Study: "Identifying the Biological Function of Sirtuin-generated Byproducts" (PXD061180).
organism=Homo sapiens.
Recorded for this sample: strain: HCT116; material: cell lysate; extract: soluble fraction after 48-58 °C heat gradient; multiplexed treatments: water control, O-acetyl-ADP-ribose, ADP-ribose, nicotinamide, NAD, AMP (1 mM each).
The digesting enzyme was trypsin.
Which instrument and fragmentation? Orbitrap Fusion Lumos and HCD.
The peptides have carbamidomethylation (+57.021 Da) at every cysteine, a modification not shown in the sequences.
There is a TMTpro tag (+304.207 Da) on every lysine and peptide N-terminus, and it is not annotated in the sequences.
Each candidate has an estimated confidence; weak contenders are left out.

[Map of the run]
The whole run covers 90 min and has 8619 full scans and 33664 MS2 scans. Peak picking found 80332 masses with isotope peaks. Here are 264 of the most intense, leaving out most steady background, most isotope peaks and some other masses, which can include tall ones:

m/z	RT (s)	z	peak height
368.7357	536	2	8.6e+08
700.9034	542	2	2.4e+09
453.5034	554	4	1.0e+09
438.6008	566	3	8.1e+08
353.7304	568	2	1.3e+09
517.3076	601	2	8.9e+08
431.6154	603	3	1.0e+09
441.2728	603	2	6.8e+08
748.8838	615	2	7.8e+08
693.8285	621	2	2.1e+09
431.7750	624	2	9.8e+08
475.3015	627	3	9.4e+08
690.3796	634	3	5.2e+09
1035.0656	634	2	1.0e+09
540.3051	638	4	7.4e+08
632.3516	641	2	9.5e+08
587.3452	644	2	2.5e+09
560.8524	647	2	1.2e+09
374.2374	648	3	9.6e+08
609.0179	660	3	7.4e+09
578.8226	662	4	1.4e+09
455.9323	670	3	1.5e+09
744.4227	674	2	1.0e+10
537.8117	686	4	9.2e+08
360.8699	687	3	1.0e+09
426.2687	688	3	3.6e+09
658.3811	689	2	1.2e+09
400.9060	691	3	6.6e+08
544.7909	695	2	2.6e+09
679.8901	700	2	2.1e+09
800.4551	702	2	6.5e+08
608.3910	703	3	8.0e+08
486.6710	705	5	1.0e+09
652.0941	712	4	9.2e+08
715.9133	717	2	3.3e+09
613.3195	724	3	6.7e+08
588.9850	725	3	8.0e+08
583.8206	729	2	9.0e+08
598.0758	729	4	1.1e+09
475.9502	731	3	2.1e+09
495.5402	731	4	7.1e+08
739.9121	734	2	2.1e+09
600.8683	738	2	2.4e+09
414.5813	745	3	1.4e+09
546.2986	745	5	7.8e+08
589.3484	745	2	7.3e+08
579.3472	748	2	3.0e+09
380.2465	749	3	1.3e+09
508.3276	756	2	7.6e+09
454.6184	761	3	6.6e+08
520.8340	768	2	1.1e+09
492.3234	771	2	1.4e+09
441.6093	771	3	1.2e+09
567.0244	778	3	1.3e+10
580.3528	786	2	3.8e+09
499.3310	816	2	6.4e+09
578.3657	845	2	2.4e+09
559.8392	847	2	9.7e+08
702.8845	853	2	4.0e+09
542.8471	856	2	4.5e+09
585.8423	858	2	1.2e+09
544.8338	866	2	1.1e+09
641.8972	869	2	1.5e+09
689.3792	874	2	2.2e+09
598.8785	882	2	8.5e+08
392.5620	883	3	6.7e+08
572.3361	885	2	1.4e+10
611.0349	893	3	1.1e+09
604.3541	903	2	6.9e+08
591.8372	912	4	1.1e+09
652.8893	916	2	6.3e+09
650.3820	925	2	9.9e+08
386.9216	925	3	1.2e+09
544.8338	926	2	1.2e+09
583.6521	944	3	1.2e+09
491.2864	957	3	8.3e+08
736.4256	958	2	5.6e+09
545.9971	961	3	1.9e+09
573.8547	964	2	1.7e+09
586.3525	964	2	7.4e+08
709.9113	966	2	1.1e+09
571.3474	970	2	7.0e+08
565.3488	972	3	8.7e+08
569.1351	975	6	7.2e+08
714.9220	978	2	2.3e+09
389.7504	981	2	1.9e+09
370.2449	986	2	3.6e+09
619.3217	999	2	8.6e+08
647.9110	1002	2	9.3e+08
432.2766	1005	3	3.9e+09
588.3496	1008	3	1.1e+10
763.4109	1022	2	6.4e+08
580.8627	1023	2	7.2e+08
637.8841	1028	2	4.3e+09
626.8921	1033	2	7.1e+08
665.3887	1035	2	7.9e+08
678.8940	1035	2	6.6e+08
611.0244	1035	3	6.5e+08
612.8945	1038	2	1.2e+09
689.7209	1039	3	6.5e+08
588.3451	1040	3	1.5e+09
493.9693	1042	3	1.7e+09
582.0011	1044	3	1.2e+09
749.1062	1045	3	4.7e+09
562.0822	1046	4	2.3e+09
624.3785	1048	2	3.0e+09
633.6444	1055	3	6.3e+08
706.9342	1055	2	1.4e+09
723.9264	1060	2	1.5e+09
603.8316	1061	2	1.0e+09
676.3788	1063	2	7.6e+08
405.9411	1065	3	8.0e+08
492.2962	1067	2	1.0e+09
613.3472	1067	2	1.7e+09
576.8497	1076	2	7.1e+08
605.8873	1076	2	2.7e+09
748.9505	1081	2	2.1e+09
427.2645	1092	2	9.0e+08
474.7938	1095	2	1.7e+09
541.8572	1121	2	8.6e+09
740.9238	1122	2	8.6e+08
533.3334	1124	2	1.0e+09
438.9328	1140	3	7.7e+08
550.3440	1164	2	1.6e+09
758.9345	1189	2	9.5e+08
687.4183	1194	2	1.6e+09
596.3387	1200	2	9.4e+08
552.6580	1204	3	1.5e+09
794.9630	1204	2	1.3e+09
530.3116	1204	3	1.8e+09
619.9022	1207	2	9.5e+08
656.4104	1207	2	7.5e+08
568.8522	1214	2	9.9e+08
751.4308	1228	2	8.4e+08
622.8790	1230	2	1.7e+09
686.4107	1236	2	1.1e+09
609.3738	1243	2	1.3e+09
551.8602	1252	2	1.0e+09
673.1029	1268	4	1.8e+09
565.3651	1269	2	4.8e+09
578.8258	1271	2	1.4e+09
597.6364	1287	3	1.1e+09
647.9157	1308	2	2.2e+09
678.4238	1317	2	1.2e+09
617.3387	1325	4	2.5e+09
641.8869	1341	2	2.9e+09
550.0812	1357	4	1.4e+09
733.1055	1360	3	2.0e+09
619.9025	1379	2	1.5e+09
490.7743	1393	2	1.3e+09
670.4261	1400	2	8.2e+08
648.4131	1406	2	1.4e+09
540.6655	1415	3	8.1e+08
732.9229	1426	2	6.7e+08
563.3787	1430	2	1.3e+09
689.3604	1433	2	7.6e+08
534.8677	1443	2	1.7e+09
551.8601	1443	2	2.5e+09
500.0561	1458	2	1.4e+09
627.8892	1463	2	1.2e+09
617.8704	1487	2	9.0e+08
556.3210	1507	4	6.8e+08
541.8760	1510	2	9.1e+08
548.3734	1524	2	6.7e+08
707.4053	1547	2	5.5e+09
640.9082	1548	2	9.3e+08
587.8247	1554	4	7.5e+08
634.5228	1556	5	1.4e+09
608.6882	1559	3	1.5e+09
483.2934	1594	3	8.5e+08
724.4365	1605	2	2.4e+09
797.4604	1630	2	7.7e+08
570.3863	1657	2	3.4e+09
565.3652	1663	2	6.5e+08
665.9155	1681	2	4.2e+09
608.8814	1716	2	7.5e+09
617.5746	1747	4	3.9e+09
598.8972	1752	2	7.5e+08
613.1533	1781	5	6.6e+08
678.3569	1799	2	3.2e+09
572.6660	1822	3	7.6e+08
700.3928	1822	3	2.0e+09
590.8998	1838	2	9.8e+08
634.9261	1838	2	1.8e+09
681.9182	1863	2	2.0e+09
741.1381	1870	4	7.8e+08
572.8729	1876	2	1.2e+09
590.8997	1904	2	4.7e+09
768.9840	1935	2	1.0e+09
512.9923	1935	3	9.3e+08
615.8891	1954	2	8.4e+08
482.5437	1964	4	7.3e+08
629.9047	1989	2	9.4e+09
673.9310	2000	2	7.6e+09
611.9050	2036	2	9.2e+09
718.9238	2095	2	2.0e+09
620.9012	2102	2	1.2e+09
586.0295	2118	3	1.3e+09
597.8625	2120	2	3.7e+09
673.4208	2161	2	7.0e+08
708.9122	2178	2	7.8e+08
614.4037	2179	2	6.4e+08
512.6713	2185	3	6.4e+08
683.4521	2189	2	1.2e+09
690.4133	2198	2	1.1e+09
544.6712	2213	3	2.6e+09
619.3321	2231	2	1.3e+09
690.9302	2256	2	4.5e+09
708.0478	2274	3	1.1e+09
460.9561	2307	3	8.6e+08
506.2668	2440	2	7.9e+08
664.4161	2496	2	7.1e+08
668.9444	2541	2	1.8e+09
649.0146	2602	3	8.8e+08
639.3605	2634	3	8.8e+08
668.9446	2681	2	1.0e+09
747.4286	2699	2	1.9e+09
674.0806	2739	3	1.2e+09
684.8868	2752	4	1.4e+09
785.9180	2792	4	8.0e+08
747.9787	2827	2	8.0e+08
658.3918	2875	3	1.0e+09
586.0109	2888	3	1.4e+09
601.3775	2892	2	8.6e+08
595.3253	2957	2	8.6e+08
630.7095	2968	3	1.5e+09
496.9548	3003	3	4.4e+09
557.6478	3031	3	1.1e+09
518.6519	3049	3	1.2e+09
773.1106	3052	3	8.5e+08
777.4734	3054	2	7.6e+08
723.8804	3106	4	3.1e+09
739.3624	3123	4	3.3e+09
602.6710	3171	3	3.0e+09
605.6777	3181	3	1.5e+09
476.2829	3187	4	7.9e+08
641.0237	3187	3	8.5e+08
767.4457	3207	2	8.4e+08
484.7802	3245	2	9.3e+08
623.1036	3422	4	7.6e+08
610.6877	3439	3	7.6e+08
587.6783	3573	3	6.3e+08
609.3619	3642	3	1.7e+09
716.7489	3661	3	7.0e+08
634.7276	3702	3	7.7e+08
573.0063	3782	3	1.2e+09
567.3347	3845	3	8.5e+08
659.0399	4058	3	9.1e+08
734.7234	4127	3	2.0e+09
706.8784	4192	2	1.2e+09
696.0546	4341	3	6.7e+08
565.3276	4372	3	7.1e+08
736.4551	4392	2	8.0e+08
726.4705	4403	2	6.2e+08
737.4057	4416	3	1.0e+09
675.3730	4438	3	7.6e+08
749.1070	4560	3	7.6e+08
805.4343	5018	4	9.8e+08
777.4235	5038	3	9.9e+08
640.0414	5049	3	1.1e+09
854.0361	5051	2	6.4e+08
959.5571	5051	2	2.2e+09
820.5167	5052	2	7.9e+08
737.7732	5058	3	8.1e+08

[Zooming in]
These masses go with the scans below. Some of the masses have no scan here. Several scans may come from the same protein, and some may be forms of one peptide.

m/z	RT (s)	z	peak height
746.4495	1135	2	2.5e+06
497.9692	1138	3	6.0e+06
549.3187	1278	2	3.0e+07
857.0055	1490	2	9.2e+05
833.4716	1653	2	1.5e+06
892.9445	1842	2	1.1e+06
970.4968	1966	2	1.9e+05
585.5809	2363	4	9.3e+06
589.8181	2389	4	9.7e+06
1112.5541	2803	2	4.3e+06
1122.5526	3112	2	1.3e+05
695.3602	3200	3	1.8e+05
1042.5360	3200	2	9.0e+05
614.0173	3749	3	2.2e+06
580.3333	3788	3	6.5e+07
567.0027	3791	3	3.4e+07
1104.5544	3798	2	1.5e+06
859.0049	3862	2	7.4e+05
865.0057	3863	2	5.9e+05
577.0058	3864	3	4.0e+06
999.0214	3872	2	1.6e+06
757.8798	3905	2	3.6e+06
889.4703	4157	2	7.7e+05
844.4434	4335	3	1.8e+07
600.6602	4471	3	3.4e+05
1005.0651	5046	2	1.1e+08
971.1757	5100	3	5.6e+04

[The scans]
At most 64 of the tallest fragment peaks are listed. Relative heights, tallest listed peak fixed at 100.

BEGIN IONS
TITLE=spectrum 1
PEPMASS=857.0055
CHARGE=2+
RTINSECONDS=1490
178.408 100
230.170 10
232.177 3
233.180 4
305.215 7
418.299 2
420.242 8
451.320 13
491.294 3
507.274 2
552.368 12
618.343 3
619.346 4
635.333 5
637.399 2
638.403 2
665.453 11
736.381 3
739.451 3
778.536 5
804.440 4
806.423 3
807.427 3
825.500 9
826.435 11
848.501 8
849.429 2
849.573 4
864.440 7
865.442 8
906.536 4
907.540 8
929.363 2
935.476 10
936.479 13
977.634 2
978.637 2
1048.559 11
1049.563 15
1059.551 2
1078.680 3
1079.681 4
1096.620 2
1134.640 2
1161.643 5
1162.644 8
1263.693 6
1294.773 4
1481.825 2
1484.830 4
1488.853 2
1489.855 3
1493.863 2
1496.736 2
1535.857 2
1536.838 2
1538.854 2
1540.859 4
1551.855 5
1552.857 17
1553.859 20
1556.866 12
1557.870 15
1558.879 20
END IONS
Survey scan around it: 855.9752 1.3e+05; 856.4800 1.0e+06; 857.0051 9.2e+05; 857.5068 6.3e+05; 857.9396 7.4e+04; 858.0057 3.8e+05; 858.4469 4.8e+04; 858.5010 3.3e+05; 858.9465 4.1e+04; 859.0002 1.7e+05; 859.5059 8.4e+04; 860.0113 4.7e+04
Proposed sequence: DSQTQAILTK, 99%
Peaks accounted for:
* 451.320 = y1
* 552.368 = y2
* 665.453 = y3
* 778.536 = y4
* 849.573 = y5
* 977.634 = y6
* 1078.680 = y7
* 420.242 = b1
* 507.274 = b2
* 635.333 = b3
* 736.381 = b4
* 864.440 = b5
* 935.476 = b6
* 1048.559 = b7
* 1161.643 = b8
* 848.501 = p-NH3 2+
* 305.215 = cleaved tag
* 978.637 = y6 iso1
* 1079.681 = y7 iso1

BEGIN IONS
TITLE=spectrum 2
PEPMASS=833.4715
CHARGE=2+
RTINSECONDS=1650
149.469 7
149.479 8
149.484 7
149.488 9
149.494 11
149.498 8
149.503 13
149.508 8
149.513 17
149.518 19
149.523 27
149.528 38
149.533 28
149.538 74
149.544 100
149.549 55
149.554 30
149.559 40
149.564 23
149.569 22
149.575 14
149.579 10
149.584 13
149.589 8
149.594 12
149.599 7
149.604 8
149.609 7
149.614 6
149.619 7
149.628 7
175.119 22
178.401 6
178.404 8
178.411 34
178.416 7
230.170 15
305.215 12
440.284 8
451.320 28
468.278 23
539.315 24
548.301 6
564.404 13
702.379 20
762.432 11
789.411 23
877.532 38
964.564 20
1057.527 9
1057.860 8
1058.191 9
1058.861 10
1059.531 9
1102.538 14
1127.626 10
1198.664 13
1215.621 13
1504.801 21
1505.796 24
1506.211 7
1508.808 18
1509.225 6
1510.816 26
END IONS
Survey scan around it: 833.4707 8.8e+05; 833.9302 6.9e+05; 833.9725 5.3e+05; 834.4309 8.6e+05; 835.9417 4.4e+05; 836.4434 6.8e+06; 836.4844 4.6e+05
Proposed sequence: YAYSPSEIK, 99%
Peaks accounted for:
* 451.320 = y1
* 564.404 = y2
* 877.532 = y5
* 964.564 = y6
* 1127.626 = y7
* 1198.664 = y8
* 468.278 = b1
* 539.315 = b2
* 702.379 = b3
* 789.411 = b4
* 1102.538 = b7
* 1215.621 = b8
* 440.284 = a1
* 305.215 = cleaved tag

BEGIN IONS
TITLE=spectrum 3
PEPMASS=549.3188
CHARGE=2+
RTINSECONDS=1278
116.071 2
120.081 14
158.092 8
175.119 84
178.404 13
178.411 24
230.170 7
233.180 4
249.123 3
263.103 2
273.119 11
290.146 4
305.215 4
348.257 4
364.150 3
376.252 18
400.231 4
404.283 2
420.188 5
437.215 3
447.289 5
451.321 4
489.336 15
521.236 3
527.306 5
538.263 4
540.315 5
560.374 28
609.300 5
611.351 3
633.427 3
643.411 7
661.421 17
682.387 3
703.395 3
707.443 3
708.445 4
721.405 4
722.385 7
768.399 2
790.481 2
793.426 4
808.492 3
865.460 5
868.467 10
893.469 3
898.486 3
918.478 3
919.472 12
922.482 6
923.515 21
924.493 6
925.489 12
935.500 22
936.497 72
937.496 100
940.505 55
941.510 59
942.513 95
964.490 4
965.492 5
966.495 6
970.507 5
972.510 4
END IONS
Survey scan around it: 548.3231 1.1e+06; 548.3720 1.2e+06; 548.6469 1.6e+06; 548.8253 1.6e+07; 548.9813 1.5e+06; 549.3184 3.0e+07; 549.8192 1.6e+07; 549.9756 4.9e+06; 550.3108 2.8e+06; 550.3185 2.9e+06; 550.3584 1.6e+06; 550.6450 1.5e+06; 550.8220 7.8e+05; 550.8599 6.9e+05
Proposed sequence: ALATFDR, 99%
Peaks accounted for:
* 175.119 = y1
* 290.146 = y2
* 437.215 = y3
* 538.263 = y4
* 609.300 = y5
* 722.385 = y6
* 376.252 = b1
* 489.336 = b2
* 560.374 = b3
* 661.421 = b4
* 808.492 = b5
* 923.515 = b6
* 158.092 = y1-NH3
* 273.119 = y2-NH3
* 420.188 = y3-NH3
* 521.236 = y4-NH3
* 643.411 = b4-H2O
* 790.481 = b5-H2O
* 348.257 = a1
* 633.427 = a4
* 540.315 = p-H2O 2+
* 364.150 = internal-TFD
* 120.081 = immonium F
* 305.215 = cleaved tag

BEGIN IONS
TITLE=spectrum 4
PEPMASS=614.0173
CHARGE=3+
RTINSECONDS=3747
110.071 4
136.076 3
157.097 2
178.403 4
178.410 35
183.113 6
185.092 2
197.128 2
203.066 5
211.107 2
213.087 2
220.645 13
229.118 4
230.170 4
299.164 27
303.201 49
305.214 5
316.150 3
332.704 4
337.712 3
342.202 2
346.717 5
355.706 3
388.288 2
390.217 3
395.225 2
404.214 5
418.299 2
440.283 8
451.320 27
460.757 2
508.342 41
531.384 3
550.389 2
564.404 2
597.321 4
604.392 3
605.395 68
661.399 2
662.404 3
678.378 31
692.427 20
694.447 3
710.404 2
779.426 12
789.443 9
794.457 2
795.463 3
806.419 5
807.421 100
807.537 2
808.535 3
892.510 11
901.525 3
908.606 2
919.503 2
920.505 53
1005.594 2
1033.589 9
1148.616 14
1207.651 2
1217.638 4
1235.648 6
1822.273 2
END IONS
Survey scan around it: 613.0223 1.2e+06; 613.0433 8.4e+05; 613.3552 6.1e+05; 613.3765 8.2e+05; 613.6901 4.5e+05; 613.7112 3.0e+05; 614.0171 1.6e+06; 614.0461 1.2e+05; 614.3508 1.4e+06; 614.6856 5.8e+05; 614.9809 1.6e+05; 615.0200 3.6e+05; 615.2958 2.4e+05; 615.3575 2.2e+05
Proposed sequence: E(-18.01)VYELLDSPGK, 85%
Peaks accounted for:
* 451.320 = y1
* 508.342 = y2
* 605.395 = y3
* 303.201 = y3 2+
* 692.427 = y4
* 346.717 = y4 2+
* 678.378 = b3
* 807.421 = b4
* 920.505 = b5
* 1033.589 = b6
* 1148.616 = b7
* 1235.648 = b8
* 337.712 = y4-H2O 2+
* 789.443 = y5-H2O
* 395.225 = y5-H2O 2+
* 1217.638 = b8-H2O
* 779.426 = a4
* 892.510 = a5
* 1005.594 = a6
* 1207.651 = a8
* 157.097 = internal-SP-CO
* 185.092 = internal-SP
* 203.066 = internal-DS
* 229.118 = internal-LD
* 316.150 = internal-LDS
* 342.202 = internal-LLD
* 136.076 = immonium Y
* 305.214 = cleaved tag

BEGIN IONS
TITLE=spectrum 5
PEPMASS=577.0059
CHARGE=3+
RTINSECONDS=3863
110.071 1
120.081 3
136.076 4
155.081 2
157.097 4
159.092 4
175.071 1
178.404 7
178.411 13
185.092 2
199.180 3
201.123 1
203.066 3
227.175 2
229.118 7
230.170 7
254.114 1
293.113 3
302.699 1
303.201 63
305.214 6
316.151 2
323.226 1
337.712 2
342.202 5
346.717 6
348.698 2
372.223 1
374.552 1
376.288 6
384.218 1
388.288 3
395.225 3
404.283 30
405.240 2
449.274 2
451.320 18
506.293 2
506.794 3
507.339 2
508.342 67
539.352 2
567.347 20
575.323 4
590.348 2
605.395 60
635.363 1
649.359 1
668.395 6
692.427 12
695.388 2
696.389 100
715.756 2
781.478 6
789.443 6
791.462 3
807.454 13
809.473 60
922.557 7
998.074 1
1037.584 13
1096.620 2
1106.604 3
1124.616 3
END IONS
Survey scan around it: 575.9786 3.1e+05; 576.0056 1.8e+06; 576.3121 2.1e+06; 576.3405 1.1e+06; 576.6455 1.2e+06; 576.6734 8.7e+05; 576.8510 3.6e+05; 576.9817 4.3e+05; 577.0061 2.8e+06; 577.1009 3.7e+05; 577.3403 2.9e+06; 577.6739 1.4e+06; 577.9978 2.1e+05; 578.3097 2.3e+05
Compared with scan 4, this peptide measures about 111.03 Da lighter. Recurring here: scan 4's y1, y2, y3, y3 2+, y4 and y4 2+. Moved by the same mass: scan 4's b3 to 567.347 (b2 here), b4 to 696.389 (b3 here), b5 to 809.473 (b4 here), b6 to 922.557 (b5 here), b7 to 1037.584 (b6 here).
Proposed sequence: VYELLDSPGK, 99%
Peaks accounted for:
* 451.320 = y1
* 508.342 = y2
* 605.395 = y3
* 303.201 = y3 2+
* 692.427 = y4
* 346.717 = y4 2+
* 807.454 = y5
* 404.283 = b1
* 567.347 = b2
* 696.389 = b3
* 809.473 = b4
* 922.557 = b5
* 1037.584 = b6
* 1124.616 = b7
* 337.712 = y4-H2O 2+
* 789.443 = y5-H2O
* 395.225 = y5-H2O 2+
* 791.462 = b4-H2O
* 1106.604 = b7-H2O
* 376.288 = a1
* 539.352 = a2
* 668.395 = a3
* 781.478 = a4
* 1096.620 = a7
* 155.081 = internal-PG
* 157.097 = internal-SP-CO
* 175.071 = internal-DS-CO
* 185.092 = internal-SP
* 199.180 = internal-LL-CO
* 201.123 = internal-LD-CO
* 203.066 = internal-DS
* 227.175 = internal-LL
* 229.118 = internal-LD
* 293.113 = internal-YE
* 316.151 = internal-LDS
* 342.202 = internal-LLD
* 136.076 = immonium Y
* 305.214 = cleaved tag

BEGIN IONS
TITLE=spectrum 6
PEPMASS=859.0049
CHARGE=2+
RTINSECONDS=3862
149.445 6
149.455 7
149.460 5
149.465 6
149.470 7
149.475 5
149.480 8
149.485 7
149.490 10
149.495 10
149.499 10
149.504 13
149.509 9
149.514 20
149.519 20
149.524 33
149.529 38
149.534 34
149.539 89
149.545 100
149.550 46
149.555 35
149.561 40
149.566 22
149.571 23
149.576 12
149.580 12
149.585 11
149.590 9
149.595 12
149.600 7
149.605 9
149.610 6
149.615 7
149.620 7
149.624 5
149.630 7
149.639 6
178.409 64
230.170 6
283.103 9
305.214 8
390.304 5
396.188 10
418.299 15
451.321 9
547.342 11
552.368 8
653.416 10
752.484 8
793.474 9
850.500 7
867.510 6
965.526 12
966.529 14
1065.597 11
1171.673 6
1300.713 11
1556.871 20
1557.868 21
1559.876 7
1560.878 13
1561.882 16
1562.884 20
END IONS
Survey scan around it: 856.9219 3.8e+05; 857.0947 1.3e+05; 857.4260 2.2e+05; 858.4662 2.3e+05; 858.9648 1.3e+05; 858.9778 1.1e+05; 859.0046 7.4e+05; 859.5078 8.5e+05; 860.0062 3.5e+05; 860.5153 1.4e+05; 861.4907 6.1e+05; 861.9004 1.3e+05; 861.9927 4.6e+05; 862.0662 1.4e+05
Proposed sequence: IEFGVDVTTK, 90%
Peaks accounted for:
* 451.321 = y1
* 552.368 = y2
* 653.416 = y3
* 752.484 = y4
* 867.510 = y5
* 418.299 = b1
* 547.342 = b2
* 850.500 = b5
* 965.526 = b6
* 390.304 = a1
* 305.214 = cleaved tag
* 966.529 = b6 iso1

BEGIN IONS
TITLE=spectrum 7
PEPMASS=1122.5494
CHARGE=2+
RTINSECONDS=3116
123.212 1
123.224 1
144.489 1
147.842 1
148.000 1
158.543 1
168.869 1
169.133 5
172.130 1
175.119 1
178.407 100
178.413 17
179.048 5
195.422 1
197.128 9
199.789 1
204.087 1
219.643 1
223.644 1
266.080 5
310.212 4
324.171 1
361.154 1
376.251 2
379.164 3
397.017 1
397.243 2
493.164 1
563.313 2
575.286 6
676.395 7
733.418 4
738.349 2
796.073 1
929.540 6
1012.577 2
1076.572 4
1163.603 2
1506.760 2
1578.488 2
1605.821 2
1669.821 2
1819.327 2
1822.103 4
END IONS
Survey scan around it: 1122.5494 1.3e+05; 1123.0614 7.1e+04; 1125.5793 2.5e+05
Proposed sequence: SNGLGPVM(+15.99)SGNTAYPVISC, 99%
Peaks accounted for:
* 179.048 = y1
* 266.080 = y2
* 379.164 = y3
* 575.286 = y5
* 738.349 = y6
* 563.313 = b3
* 676.395 = b4
* 733.418 = b5
* 929.540 = b7
* 1076.572 = b8
* 1163.603 = b9
* 1506.760 = b13
* 1669.821 = b14
* 361.154 = y3-H2O
* 1012.577 = b8-CH4SO
* 1605.821 = b14-CH4SO
* 310.212 = internal-PVI
* 397.243 = internal-PVIS

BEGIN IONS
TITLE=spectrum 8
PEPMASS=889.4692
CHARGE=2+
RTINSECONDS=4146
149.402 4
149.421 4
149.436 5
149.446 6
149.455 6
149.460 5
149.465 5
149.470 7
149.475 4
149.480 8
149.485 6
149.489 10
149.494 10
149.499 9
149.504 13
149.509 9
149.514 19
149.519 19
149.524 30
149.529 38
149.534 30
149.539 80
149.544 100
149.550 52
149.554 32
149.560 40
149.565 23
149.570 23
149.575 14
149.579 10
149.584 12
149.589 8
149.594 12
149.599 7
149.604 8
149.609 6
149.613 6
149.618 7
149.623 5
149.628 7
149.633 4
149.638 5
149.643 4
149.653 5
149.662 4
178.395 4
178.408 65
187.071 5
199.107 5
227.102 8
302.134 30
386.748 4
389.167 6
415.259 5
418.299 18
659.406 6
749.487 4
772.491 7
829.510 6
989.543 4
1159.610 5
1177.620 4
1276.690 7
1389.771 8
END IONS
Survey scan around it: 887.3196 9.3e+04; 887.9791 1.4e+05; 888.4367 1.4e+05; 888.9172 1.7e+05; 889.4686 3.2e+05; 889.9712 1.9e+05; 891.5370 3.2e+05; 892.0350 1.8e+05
Proposed sequence: LPSGLGCSTVLSPEG, 90%
Peaks accounted for:
* 302.134 = y3
* 389.167 = y4
* 418.299 = b1
* 659.406 = b4
* 772.491 = b5
* 829.510 = b6
* 989.543 = b7
* 1177.620 = b9
* 1276.690 = b10
* 1389.771 = b11
* 187.071 = y2-H2O
* 1159.610 = b9-H2O

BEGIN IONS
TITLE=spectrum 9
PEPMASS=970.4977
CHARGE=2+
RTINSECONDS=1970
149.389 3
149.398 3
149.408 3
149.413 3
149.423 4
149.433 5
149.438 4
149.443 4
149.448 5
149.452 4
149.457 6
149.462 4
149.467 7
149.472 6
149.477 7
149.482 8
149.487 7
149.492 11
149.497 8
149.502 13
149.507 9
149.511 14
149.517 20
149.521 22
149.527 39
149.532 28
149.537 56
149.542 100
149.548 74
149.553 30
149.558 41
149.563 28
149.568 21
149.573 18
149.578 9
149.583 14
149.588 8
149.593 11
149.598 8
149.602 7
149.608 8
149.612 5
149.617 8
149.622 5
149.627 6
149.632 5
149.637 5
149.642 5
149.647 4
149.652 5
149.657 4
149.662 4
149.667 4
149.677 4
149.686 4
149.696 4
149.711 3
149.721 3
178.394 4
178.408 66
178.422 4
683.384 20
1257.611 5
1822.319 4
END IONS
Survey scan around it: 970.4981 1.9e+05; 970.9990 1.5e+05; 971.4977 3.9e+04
Proposed sequence: CTFALSTGDPSQPVR, 35%
Peaks accounted for:
* 683.384 = y6
* 1257.611 = b9

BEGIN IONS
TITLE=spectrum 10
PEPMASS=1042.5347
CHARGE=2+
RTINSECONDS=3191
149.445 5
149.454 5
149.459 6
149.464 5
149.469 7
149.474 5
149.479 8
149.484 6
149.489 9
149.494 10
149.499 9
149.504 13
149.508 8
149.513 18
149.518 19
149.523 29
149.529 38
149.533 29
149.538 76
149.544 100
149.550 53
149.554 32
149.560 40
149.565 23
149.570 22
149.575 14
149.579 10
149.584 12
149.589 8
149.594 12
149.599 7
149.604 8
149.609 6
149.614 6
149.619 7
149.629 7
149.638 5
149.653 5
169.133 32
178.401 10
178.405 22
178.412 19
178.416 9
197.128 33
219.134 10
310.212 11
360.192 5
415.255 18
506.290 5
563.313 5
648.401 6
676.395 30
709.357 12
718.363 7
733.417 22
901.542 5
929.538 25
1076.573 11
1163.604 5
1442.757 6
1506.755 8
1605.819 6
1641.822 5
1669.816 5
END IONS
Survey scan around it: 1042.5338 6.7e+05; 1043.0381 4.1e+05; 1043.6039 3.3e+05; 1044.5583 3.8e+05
Relative to scan 7, the neutral mass is about 160.03 Da lighter. Recurring here: that scan's b3, b4, b5, b7, b8, b9, b13 and b14. Moved by the same mass: that scan's y3 to 219.134 (y2 here), y5 to 415.255 (y4 here).
Proposed sequence: SNGLGPVM(+15.99)SGNTAYPVIS, 90%
Peaks accounted for:
* 219.134 = y2
* 415.255 = y4
* 506.290 = b2
* 563.313 = b3
* 676.395 = b4
* 733.417 = b5
* 929.538 = b7
* 1076.573 = b8
* 1163.604 = b9
* 1506.755 = b13
* 1669.816 = b14
* 1442.757 = b13-CH4SO
* 1605.819 = b14-CH4SO
* 648.401 = a4
* 901.542 = a7
* 1641.822 = a14

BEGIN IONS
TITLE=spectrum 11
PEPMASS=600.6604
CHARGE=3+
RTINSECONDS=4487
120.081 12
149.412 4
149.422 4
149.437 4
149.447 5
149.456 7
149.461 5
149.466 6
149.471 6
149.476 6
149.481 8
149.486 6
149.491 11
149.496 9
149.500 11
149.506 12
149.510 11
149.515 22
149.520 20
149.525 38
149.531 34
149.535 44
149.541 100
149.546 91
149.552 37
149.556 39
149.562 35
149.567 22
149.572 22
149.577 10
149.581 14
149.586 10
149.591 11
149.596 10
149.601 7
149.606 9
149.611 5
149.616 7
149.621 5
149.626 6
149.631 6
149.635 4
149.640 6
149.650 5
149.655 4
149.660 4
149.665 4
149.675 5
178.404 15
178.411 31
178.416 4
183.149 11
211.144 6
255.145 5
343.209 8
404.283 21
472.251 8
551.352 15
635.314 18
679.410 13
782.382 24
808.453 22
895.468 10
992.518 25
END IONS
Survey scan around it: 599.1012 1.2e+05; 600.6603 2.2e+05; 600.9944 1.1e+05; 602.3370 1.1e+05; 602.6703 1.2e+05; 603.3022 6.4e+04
Proposed sequence: VFQEPLFYEAPR, 99%
Peaks accounted for:
* 343.209 = y3
* 472.251 = y4
* 635.314 = y5
* 782.382 = y6
* 895.468 = y7
* 992.518 = y8
* 404.283 = b1
* 551.352 = b2
* 679.410 = b3
* 808.453 = b4
* 255.145 = y2-NH3
* 120.081 = immonium F

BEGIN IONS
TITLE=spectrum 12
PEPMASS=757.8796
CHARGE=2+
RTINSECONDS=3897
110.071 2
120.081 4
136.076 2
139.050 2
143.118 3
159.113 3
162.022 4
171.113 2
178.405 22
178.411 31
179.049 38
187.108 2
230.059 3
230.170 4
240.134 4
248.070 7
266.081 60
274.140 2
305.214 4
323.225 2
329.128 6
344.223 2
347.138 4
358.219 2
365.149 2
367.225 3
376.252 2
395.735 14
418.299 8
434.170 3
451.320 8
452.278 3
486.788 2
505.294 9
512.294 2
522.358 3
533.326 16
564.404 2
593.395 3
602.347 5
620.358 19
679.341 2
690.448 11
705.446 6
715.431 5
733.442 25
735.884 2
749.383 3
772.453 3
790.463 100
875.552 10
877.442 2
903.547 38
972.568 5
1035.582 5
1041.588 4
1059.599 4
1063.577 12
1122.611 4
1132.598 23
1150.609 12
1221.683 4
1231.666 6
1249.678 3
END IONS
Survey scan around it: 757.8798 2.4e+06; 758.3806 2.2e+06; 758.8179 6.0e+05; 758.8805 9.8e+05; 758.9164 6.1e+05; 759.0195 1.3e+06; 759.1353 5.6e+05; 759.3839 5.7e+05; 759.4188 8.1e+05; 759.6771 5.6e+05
Proposed sequence: LDSLGLCSVSC, 99%
Peaks accounted for:
* 179.049 = y1
* 266.081 = y2
* 365.149 = y3
* 418.299 = b1
* 533.326 = b2
* 620.358 = b3
* 733.442 = b4
* 790.463 = b5
* 903.547 = b6
* 1063.577 = b7
* 1150.609 = b8
* 1249.678 = b9
* 248.070 = y2-H2O
* 347.138 = y3-H2O
* 434.170 = y4-H2O
* 602.347 = b3-H2O
* 715.431 = b4-H2O
* 772.453 = b5-H2O
* 1132.598 = b8-H2O
* 1231.666 = b9-H2O
* 705.446 = a4
* 875.552 = a6
* 1035.582 = a7
* 1122.611 = a8
* 1221.683 = a9
* 143.118 = internal-LG-CO
* 159.113 = internal-SV-CO
* 171.113 = internal-LG
* 187.108 = internal-SV
* 274.140 = internal-SVS
* 305.214 = cleaved tag

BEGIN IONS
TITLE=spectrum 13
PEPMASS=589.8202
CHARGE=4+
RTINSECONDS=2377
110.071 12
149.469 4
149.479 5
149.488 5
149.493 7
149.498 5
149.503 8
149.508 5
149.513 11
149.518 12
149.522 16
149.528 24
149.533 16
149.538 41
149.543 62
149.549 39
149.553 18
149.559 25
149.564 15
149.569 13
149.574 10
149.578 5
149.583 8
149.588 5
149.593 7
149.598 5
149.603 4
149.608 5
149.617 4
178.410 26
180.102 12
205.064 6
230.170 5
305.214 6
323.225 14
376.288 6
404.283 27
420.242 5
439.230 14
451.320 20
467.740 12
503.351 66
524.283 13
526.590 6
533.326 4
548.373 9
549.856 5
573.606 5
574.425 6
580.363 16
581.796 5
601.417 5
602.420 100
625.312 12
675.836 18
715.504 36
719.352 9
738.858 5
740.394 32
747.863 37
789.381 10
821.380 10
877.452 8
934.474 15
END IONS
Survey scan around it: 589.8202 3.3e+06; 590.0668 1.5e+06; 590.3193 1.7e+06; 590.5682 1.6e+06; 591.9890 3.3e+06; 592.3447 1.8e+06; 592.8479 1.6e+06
Proposed sequence: VVVLM(+15.99)GSTSDLGHCEK, 99%
Peaks accounted for:
* 451.320 = y1
* 580.363 = y2
* 740.394 = y3
* 877.452 = y4
* 439.230 = y4 2+
* 934.474 = y5
* 467.740 = y5 2+
* 524.283 = y6 2+
* 581.796 = y7 2+
* 625.312 = y8 2+
* 675.836 = y9 2+
* 719.352 = y10 2+
* 747.863 = y11 2+
* 821.380 = y12 2+
* 404.283 = b1
* 503.351 = b2
* 602.420 = b3
* 715.504 = b4
* 738.858 = y11-H2O 2+
* 789.381 = y12-CH4SO 2+
* 376.288 = a1
* 574.425 = a3
* 205.064 = internal-M(+15.99)G
* 110.071 = immonium H
* 305.214 = cleaved tag

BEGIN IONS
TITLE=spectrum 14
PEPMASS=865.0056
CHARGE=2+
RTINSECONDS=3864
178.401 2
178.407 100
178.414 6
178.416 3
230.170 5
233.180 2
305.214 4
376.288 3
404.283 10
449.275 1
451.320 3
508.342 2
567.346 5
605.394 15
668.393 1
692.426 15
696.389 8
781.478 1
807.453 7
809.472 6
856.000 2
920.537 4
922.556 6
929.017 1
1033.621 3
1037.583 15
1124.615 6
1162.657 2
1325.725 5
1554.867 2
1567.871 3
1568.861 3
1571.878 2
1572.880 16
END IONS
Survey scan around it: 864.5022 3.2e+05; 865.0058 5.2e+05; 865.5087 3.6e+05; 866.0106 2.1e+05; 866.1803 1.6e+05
Same neutral mass as scan 5, in a different charge state and at about the same time. Recurring here: that scan's b5, b6, b7, y1, y2, y3, y4 and y5.
Proposed sequence: VYELLDSPGK, 99%
Peaks accounted for:
* 451.320 = y1
* 508.342 = y2
* 605.394 = y3
* 692.426 = y4
* 807.453 = y5
* 920.537 = y6
* 1033.621 = y7
* 1162.657 = y8
* 1325.725 = y9
* 404.283 = b1
* 567.346 = b2
* 696.389 = b3
* 809.472 = b4
* 922.556 = b5
* 1037.583 = b6
* 1124.615 = b7
* 376.288 = a1
* 668.393 = a3
* 781.478 = a4
* 856.000 = p-H2O 2+
* 305.214 = cleaved tag

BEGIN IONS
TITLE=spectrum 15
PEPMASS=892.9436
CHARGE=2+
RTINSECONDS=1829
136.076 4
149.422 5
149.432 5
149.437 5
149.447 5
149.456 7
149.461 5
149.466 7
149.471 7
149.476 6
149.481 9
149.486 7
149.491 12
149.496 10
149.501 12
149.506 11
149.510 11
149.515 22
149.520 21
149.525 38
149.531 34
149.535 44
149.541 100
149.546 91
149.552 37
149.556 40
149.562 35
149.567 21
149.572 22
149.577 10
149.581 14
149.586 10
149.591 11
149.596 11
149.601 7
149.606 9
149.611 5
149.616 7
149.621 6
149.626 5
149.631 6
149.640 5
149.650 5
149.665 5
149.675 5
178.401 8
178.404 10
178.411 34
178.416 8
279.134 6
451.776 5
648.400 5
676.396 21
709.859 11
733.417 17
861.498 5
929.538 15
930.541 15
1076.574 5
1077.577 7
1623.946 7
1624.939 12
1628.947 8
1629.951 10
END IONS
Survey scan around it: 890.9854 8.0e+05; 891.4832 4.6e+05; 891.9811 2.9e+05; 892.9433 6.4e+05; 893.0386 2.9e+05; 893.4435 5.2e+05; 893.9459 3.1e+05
Against scan 10, the neutral mass is about 299.18 Da lighter. Recurring here: scan 10's b4, b5, b7 and b8.
Proposed sequence: SNGLGPVM(+15.99)SGNTAYP, 70%
Peaks accounted for:
* 279.134 = y2
* 676.396 = b4
* 733.417 = b5
* 929.538 = b7
* 1076.574 = b8
* 648.400 = a4
* 136.076 = immonium Y
* 930.541 = b7 iso1

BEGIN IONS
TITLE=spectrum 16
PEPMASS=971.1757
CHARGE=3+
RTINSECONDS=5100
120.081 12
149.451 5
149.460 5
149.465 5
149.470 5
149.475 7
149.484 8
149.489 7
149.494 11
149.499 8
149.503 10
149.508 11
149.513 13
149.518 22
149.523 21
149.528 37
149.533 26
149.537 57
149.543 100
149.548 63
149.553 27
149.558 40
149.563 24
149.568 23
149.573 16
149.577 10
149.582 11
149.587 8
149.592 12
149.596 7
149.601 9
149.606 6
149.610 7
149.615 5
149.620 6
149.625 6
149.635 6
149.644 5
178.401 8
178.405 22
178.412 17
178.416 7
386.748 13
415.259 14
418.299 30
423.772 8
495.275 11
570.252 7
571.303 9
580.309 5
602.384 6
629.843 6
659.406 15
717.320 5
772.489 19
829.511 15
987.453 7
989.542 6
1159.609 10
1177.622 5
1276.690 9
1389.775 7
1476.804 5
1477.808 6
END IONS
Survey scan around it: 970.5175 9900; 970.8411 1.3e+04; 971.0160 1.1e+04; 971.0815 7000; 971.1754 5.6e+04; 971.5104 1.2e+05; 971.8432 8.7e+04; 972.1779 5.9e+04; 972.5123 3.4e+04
Compared with scan 8, this peptide measures about 1133.58 Da heavier. Shared peaks include that scan's b1, b4, b5, b6, b7, b9, b10 and b11.
Proposed sequence: LPSGLGCSTVLSPEGSAQFAAQIFGL, 90%
Peaks accounted for:
* 418.299 = b1
* 602.384 = b3
* 659.406 = b4
* 772.489 = b5
* 829.511 = b6
* 989.542 = b7
* 1177.622 = b9
* 1276.690 = b10
* 1389.775 = b11
* 1476.804 = b12
* 1159.609 = b9-H2O
* 120.081 = immonium F
* 1477.808 = b12 iso1

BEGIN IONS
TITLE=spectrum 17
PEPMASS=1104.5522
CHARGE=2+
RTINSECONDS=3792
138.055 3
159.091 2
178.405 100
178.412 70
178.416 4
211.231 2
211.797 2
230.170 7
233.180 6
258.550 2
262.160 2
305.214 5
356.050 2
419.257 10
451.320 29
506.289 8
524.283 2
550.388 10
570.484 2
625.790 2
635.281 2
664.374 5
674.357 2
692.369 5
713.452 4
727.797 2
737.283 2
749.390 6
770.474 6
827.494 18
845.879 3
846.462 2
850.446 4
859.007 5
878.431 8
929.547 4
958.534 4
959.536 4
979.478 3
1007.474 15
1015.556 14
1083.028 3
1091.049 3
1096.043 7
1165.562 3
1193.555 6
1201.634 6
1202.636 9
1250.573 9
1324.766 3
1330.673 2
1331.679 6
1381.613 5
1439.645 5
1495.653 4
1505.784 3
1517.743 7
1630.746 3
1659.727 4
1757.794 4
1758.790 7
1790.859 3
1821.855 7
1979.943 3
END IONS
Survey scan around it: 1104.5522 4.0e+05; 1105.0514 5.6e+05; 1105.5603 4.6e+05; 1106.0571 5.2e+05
Proposed sequence: NSWGEEWGMGGYVK, 99%
Peaks accounted for:
* 451.320 = y1
* 550.388 = y2
* 713.452 = y3
* 770.474 = y4
* 827.494 = y5
* 958.534 = y6
* 1015.556 = y7
* 1201.634 = y8
* 1330.673 = y9
* 419.257 = b1
* 506.289 = b2
* 692.369 = b3
* 749.390 = b4
* 878.431 = b5
* 1007.474 = b6
* 1193.555 = b7
* 1250.573 = b8
* 1381.613 = b9
* 1495.653 = b11
* 1757.794 = b13
* 674.357 = b3-H2O
* 664.374 = a3
* 979.478 = a6
* 1165.562 = a7
* 1096.043 = p-NH3 2+
* 159.091 = immonium W
* 305.214 = cleaved tag
* 1202.636 = y8 iso1
* 1758.790 = b13 iso1

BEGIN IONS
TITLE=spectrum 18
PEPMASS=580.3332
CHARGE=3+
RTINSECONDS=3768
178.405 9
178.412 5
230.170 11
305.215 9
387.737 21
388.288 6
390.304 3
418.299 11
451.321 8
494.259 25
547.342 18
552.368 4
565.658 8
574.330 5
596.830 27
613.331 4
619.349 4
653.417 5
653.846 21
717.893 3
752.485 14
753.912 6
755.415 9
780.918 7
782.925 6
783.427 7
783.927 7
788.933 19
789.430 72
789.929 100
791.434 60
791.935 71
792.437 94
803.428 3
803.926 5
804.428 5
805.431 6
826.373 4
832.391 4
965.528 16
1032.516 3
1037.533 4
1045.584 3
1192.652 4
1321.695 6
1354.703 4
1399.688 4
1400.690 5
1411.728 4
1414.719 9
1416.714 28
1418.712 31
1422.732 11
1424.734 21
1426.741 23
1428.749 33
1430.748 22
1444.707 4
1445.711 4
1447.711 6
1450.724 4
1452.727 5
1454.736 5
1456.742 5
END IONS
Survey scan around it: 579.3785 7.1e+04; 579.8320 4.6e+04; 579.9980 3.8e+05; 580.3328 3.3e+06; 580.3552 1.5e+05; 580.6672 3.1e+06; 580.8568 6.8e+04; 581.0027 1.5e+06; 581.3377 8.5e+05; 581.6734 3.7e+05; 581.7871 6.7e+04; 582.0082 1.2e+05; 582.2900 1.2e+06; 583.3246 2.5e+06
Proposed sequence: IEFGVDVTTK with a sodium ion in place of a proton (+21.982 Da) (unlocalised), 40%
Peaks accounted for:
* 451.321 = y1
* 552.368 = y2
* 653.417 = y3
* 752.485 = y4
* 1045.584 = y7
* 1192.652 = y8
* 596.830 = y8 2+
* 1321.695 = y9
* 418.299 = b1
* 547.342 = b2
* 390.304 = a1
* 574.330 = p-H2O 3+
* 305.215 = cleaved tag

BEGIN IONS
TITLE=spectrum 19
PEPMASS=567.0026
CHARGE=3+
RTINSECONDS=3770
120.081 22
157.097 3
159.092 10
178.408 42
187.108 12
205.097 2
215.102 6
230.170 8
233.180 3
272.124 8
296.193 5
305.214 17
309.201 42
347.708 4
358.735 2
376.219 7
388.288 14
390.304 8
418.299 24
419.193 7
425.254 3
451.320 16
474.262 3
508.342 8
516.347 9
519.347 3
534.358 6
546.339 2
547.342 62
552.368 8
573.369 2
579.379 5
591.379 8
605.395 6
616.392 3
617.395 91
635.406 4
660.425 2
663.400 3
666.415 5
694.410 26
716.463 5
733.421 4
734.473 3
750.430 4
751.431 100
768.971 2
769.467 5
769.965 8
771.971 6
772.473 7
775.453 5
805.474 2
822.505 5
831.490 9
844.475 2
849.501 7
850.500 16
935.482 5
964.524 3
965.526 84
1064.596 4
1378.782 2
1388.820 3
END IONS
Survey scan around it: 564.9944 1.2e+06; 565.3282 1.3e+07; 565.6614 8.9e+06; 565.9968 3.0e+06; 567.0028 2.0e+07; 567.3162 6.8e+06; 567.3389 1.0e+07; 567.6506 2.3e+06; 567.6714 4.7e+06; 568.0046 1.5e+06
Proposed sequence: IEFGVDVT(-18.01)TK, 45% / IEFGVDVTT(-18.01)K, 45%
Fragments explained for the leading candidate:
* 451.320 = y1
* 552.368 = y2
* 635.406 = y3
* 734.473 = y4
* 849.501 = y5
* 425.254 = y5 2+
* 418.299 = b1
* 547.342 = b2
* 694.410 = b3
* 751.431 = b4
* 850.500 = b5
* 965.526 = b6
* 1064.596 = b7
* 534.358 = y2-H2O
* 617.395 = y3-H2O
* 309.201 = y3-H2O 2+
* 716.463 = y4-H2O
* 358.735 = y4-H2O 2+
* 831.490 = y5-H2O
* 733.421 = b4-H2O
* 390.304 = a1
* 519.347 = a2
* 666.415 = a3
* 822.505 = a5
* 157.097 = internal-GV
* 187.108 = internal-VD-CO
* 205.097 = internal-FG
* 215.102 = internal-VD
* 272.124 = internal-GVD
* 419.193 = internal-FGVD
* 120.081 = immonium F
* 305.214 = cleaved tag

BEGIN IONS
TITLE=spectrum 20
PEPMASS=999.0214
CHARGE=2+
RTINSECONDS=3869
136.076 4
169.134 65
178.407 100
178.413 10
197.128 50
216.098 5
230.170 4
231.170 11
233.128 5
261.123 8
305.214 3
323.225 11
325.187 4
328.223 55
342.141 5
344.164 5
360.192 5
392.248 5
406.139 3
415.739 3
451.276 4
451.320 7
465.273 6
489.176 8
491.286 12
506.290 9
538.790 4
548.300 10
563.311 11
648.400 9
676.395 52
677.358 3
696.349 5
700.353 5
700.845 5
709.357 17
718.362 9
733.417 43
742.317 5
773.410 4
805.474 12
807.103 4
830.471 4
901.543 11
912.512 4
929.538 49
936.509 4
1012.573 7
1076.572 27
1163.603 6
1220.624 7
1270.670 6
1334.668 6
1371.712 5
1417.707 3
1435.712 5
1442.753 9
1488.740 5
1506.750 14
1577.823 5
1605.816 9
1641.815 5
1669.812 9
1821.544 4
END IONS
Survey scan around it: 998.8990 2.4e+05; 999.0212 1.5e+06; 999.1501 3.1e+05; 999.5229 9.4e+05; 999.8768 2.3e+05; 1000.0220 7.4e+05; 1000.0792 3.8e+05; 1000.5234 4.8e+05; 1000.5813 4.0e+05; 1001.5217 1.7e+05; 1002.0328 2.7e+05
Relative to scan 10, the neutral mass is about 87.03 Da lighter. Shared peaks include that scan's b3, b4, b5, b7, b8, b9, b13 and b14. Moved by the same mass: scan 10's y4 to 328.223 (y3 here).
Proposed sequence: SNGLGPVM(+15.99)SGNTAYPVI, 99%
Peaks accounted for:
* 231.170 = y2
* 328.223 = y3
* 491.286 = y4
* 392.248 = b1
* 506.290 = b2
* 563.311 = b3
* 676.395 = b4
* 733.417 = b5
* 830.471 = b6
* 929.538 = b7
* 1076.572 = b8
* 1163.603 = b9
* 1220.624 = b10
* 1334.668 = b11
* 1435.712 = b12
* 1506.750 = b13
* 1669.812 = b14
* 912.512 = b7-NH3
* 1012.573 = b8-CH4SO
* 1270.670 = b11-CH4SO
* 1371.712 = b12-CH4SO
* 1417.707 = b12-H2O
* 1442.753 = b13-CH4SO
* 1488.740 = b13-H2O
* 1605.816 = b14-CH4SO
* 648.400 = a4
* 901.543 = a7
* 1641.815 = a14
* 169.134 = internal-PV-CO
* 197.128 = internal-PV
* 216.098 = internal-NT
* 233.128 = internal-YP-CO
* 261.123 = internal-YP
* 325.187 = internal-GLGP
* 344.164 = internal-PVM(+15.99)
* 360.192 = internal-YPV
* 406.139 = internal-M(+15.99)SGN
* 136.076 = immonium Y
* 305.214 = cleaved tag

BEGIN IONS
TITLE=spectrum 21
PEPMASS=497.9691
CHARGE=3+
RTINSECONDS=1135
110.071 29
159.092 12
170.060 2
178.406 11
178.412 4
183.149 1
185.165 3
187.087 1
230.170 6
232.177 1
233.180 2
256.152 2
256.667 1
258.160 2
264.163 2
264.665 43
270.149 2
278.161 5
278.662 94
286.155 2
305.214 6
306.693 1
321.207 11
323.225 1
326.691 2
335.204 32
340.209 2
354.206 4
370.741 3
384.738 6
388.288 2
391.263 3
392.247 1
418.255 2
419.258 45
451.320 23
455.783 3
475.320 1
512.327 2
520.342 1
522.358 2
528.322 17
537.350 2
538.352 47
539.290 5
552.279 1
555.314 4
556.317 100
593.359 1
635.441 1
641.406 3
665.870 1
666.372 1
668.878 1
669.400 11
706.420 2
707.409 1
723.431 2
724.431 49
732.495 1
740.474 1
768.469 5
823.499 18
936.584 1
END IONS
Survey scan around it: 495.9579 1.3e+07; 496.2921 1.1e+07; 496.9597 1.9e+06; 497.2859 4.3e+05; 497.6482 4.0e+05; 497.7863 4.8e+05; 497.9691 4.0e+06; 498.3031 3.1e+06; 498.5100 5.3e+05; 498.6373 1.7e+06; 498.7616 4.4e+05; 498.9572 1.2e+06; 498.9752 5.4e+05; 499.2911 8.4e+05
Proposed sequence: NHLVWSK, 99%
Peaks accounted for:
* 451.320 = y1
* 538.352 = y2
* 724.431 = y3
* 823.499 = y4
* 936.584 = y5
* 419.258 = b1
* 556.317 = b2
* 278.662 = b2 2+
* 669.400 = b3
* 335.204 = b3 2+
* 768.469 = b4
* 384.738 = b4 2+
* 520.342 = y2-H2O
* 706.420 = y3-H2O
* 707.409 = y3-NH3
* 354.206 = y3-NH3 2+
* 539.290 = b2-NH3
* 270.149 = b2-NH3 2+
* 326.691 = b3-NH3 2+
* 391.263 = a1
* 528.322 = a2
* 641.406 = a3
* 740.474 = a4
* 258.160 = internal-VW-CO
* 286.155 = internal-VW
* 110.071 = immonium H
* 159.092 = immonium W
* 305.214 = cleaved tag

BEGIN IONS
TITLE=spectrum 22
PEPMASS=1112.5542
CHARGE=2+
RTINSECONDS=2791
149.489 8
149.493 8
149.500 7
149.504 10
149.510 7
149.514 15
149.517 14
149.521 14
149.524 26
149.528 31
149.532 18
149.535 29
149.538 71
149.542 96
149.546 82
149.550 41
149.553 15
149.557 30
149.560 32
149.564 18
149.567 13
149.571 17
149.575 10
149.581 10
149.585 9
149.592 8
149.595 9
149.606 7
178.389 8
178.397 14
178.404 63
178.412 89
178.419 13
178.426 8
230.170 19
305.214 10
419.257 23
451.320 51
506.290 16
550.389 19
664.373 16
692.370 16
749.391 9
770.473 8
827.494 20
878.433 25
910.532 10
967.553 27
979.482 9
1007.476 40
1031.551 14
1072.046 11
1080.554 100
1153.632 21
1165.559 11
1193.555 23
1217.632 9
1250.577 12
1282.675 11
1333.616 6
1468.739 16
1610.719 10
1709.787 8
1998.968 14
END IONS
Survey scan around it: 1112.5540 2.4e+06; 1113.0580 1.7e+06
Against scan 17, the neutral mass is about 16.00 Da heavier. The peaks in common include scan 17's b5, b6, b7, b8, y1, y2, y4 and y5. Moved by the same mass: that scan's y7 to 1031.551, y8 to 1217.632.
Proposed sequence: NSWGEEWGM(+15.99)GGYVK, 99%
Peaks accounted for:
* 451.320 = y1
* 550.389 = y2
* 770.473 = y4
* 827.494 = y5
* 1031.551 = y7
* 1217.632 = y8
* 419.257 = b1
* 506.290 = b2
* 692.370 = b3
* 749.391 = b4
* 878.433 = b5
* 1007.476 = b6
* 1193.555 = b7
* 1250.577 = b8
* 910.532 = y6-CH4SO
* 967.553 = y7-CH4SO
* 1153.632 = y8-CH4SO
* 1282.675 = y9-CH4SO
* 1468.739 = y11-CH4SO
* 1333.616 = b9-CH4SO
* 1610.719 = b12-CH4SO
* 1709.787 = b13-CH4SO
* 664.373 = a3
* 979.482 = a6
* 1165.559 = a7
* 1080.554 = p-CH4SO 2+
* 305.214 = cleaved tag

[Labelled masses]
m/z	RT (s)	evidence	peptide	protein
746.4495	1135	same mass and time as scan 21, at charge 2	NHLVWSK	PAICS
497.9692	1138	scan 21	NHLVWSK	PAICS
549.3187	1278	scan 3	ALATFDR	GPS1
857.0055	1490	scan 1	DSQTQAILTK	GPS1
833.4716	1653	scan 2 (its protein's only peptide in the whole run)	YAYSPSEIK	HEXD (rests on one peptide)
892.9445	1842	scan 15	SNGLGPVM(+15.99)SGNTAYP (uncertain)	PAICS, if the peptide is right
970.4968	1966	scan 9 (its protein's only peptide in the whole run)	CTFALSTGDPSQPVR (only a guess)	ITPA, if the peptide is right (rests on one peptide)
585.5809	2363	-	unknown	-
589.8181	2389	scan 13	VVVLM(+15.99)GSTSDLGHCEK	PAICS
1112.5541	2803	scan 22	NSWGEEWGM(+15.99)GGYVK	CTSL
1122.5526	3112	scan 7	SNGLGPVM(+15.99)SGNTAYPVISC	PAICS
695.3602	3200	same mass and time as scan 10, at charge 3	SNGLGPVM(+15.99)SGNTAYPVIS	PAICS
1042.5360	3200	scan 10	SNGLGPVM(+15.99)SGNTAYPVIS	PAICS
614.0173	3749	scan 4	E(-18.01)VYELLDSPGK	PAICS
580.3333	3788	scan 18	IEFGVDVTTK, carrying a sodium ion in place of a proton (+21.982 Da) at an undetermined site (only a guess)	PAICS, if the peptide is right
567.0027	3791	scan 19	IEFGVDVT(-18.01)TK (site uncertain)	PAICS
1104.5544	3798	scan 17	NSWGEEWGMGGYVK	CTSL
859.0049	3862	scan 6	IEFGVDVTTK	PAICS
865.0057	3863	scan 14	VYELLDSPGK	PAICS
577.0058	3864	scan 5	VYELLDSPGK	PAICS
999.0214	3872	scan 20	SNGLGPVM(+15.99)SGNTAYPVI	PAICS
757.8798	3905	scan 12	LDSLGLCSVSC	TACO1
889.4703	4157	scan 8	LPSGLGCSTVLSPEG	PAICS
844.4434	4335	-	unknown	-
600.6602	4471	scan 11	VFQEPLFYEAPR	CTSL
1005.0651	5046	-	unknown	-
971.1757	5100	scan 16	LPSGLGCSTVLSPEGSAQFAAQIFGL	PAICS

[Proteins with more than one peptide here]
- Scans 1 and 3: 2 peptides of COP9 signalosome complex subunit 1 (GPS1, Q13098). These scans cover residues 239-248 and 297-303 of its 491 residues.
- Scans 4, 5, 6, 7, 8, 10, 13, 14, 16, 19, 20 and 21: 10 peptides of Bifunctional phosphoribosylaminoimidazole carboxylase/phosphoribosylaminoimidazole succinocarboxamide synthetase (PAICS, P22234). These scans cover residues 20-30, 192-201, 268-283, 332-350, 368-393 and 395-401 of its 425 residues. Scans 15 and 18 may belong here too.
- Scans 11, 17 and 22: 2 peptides of Procathepsin L (CTSL, P07711). These scans cover residues 105-116 and 300-313 of its 333 residues.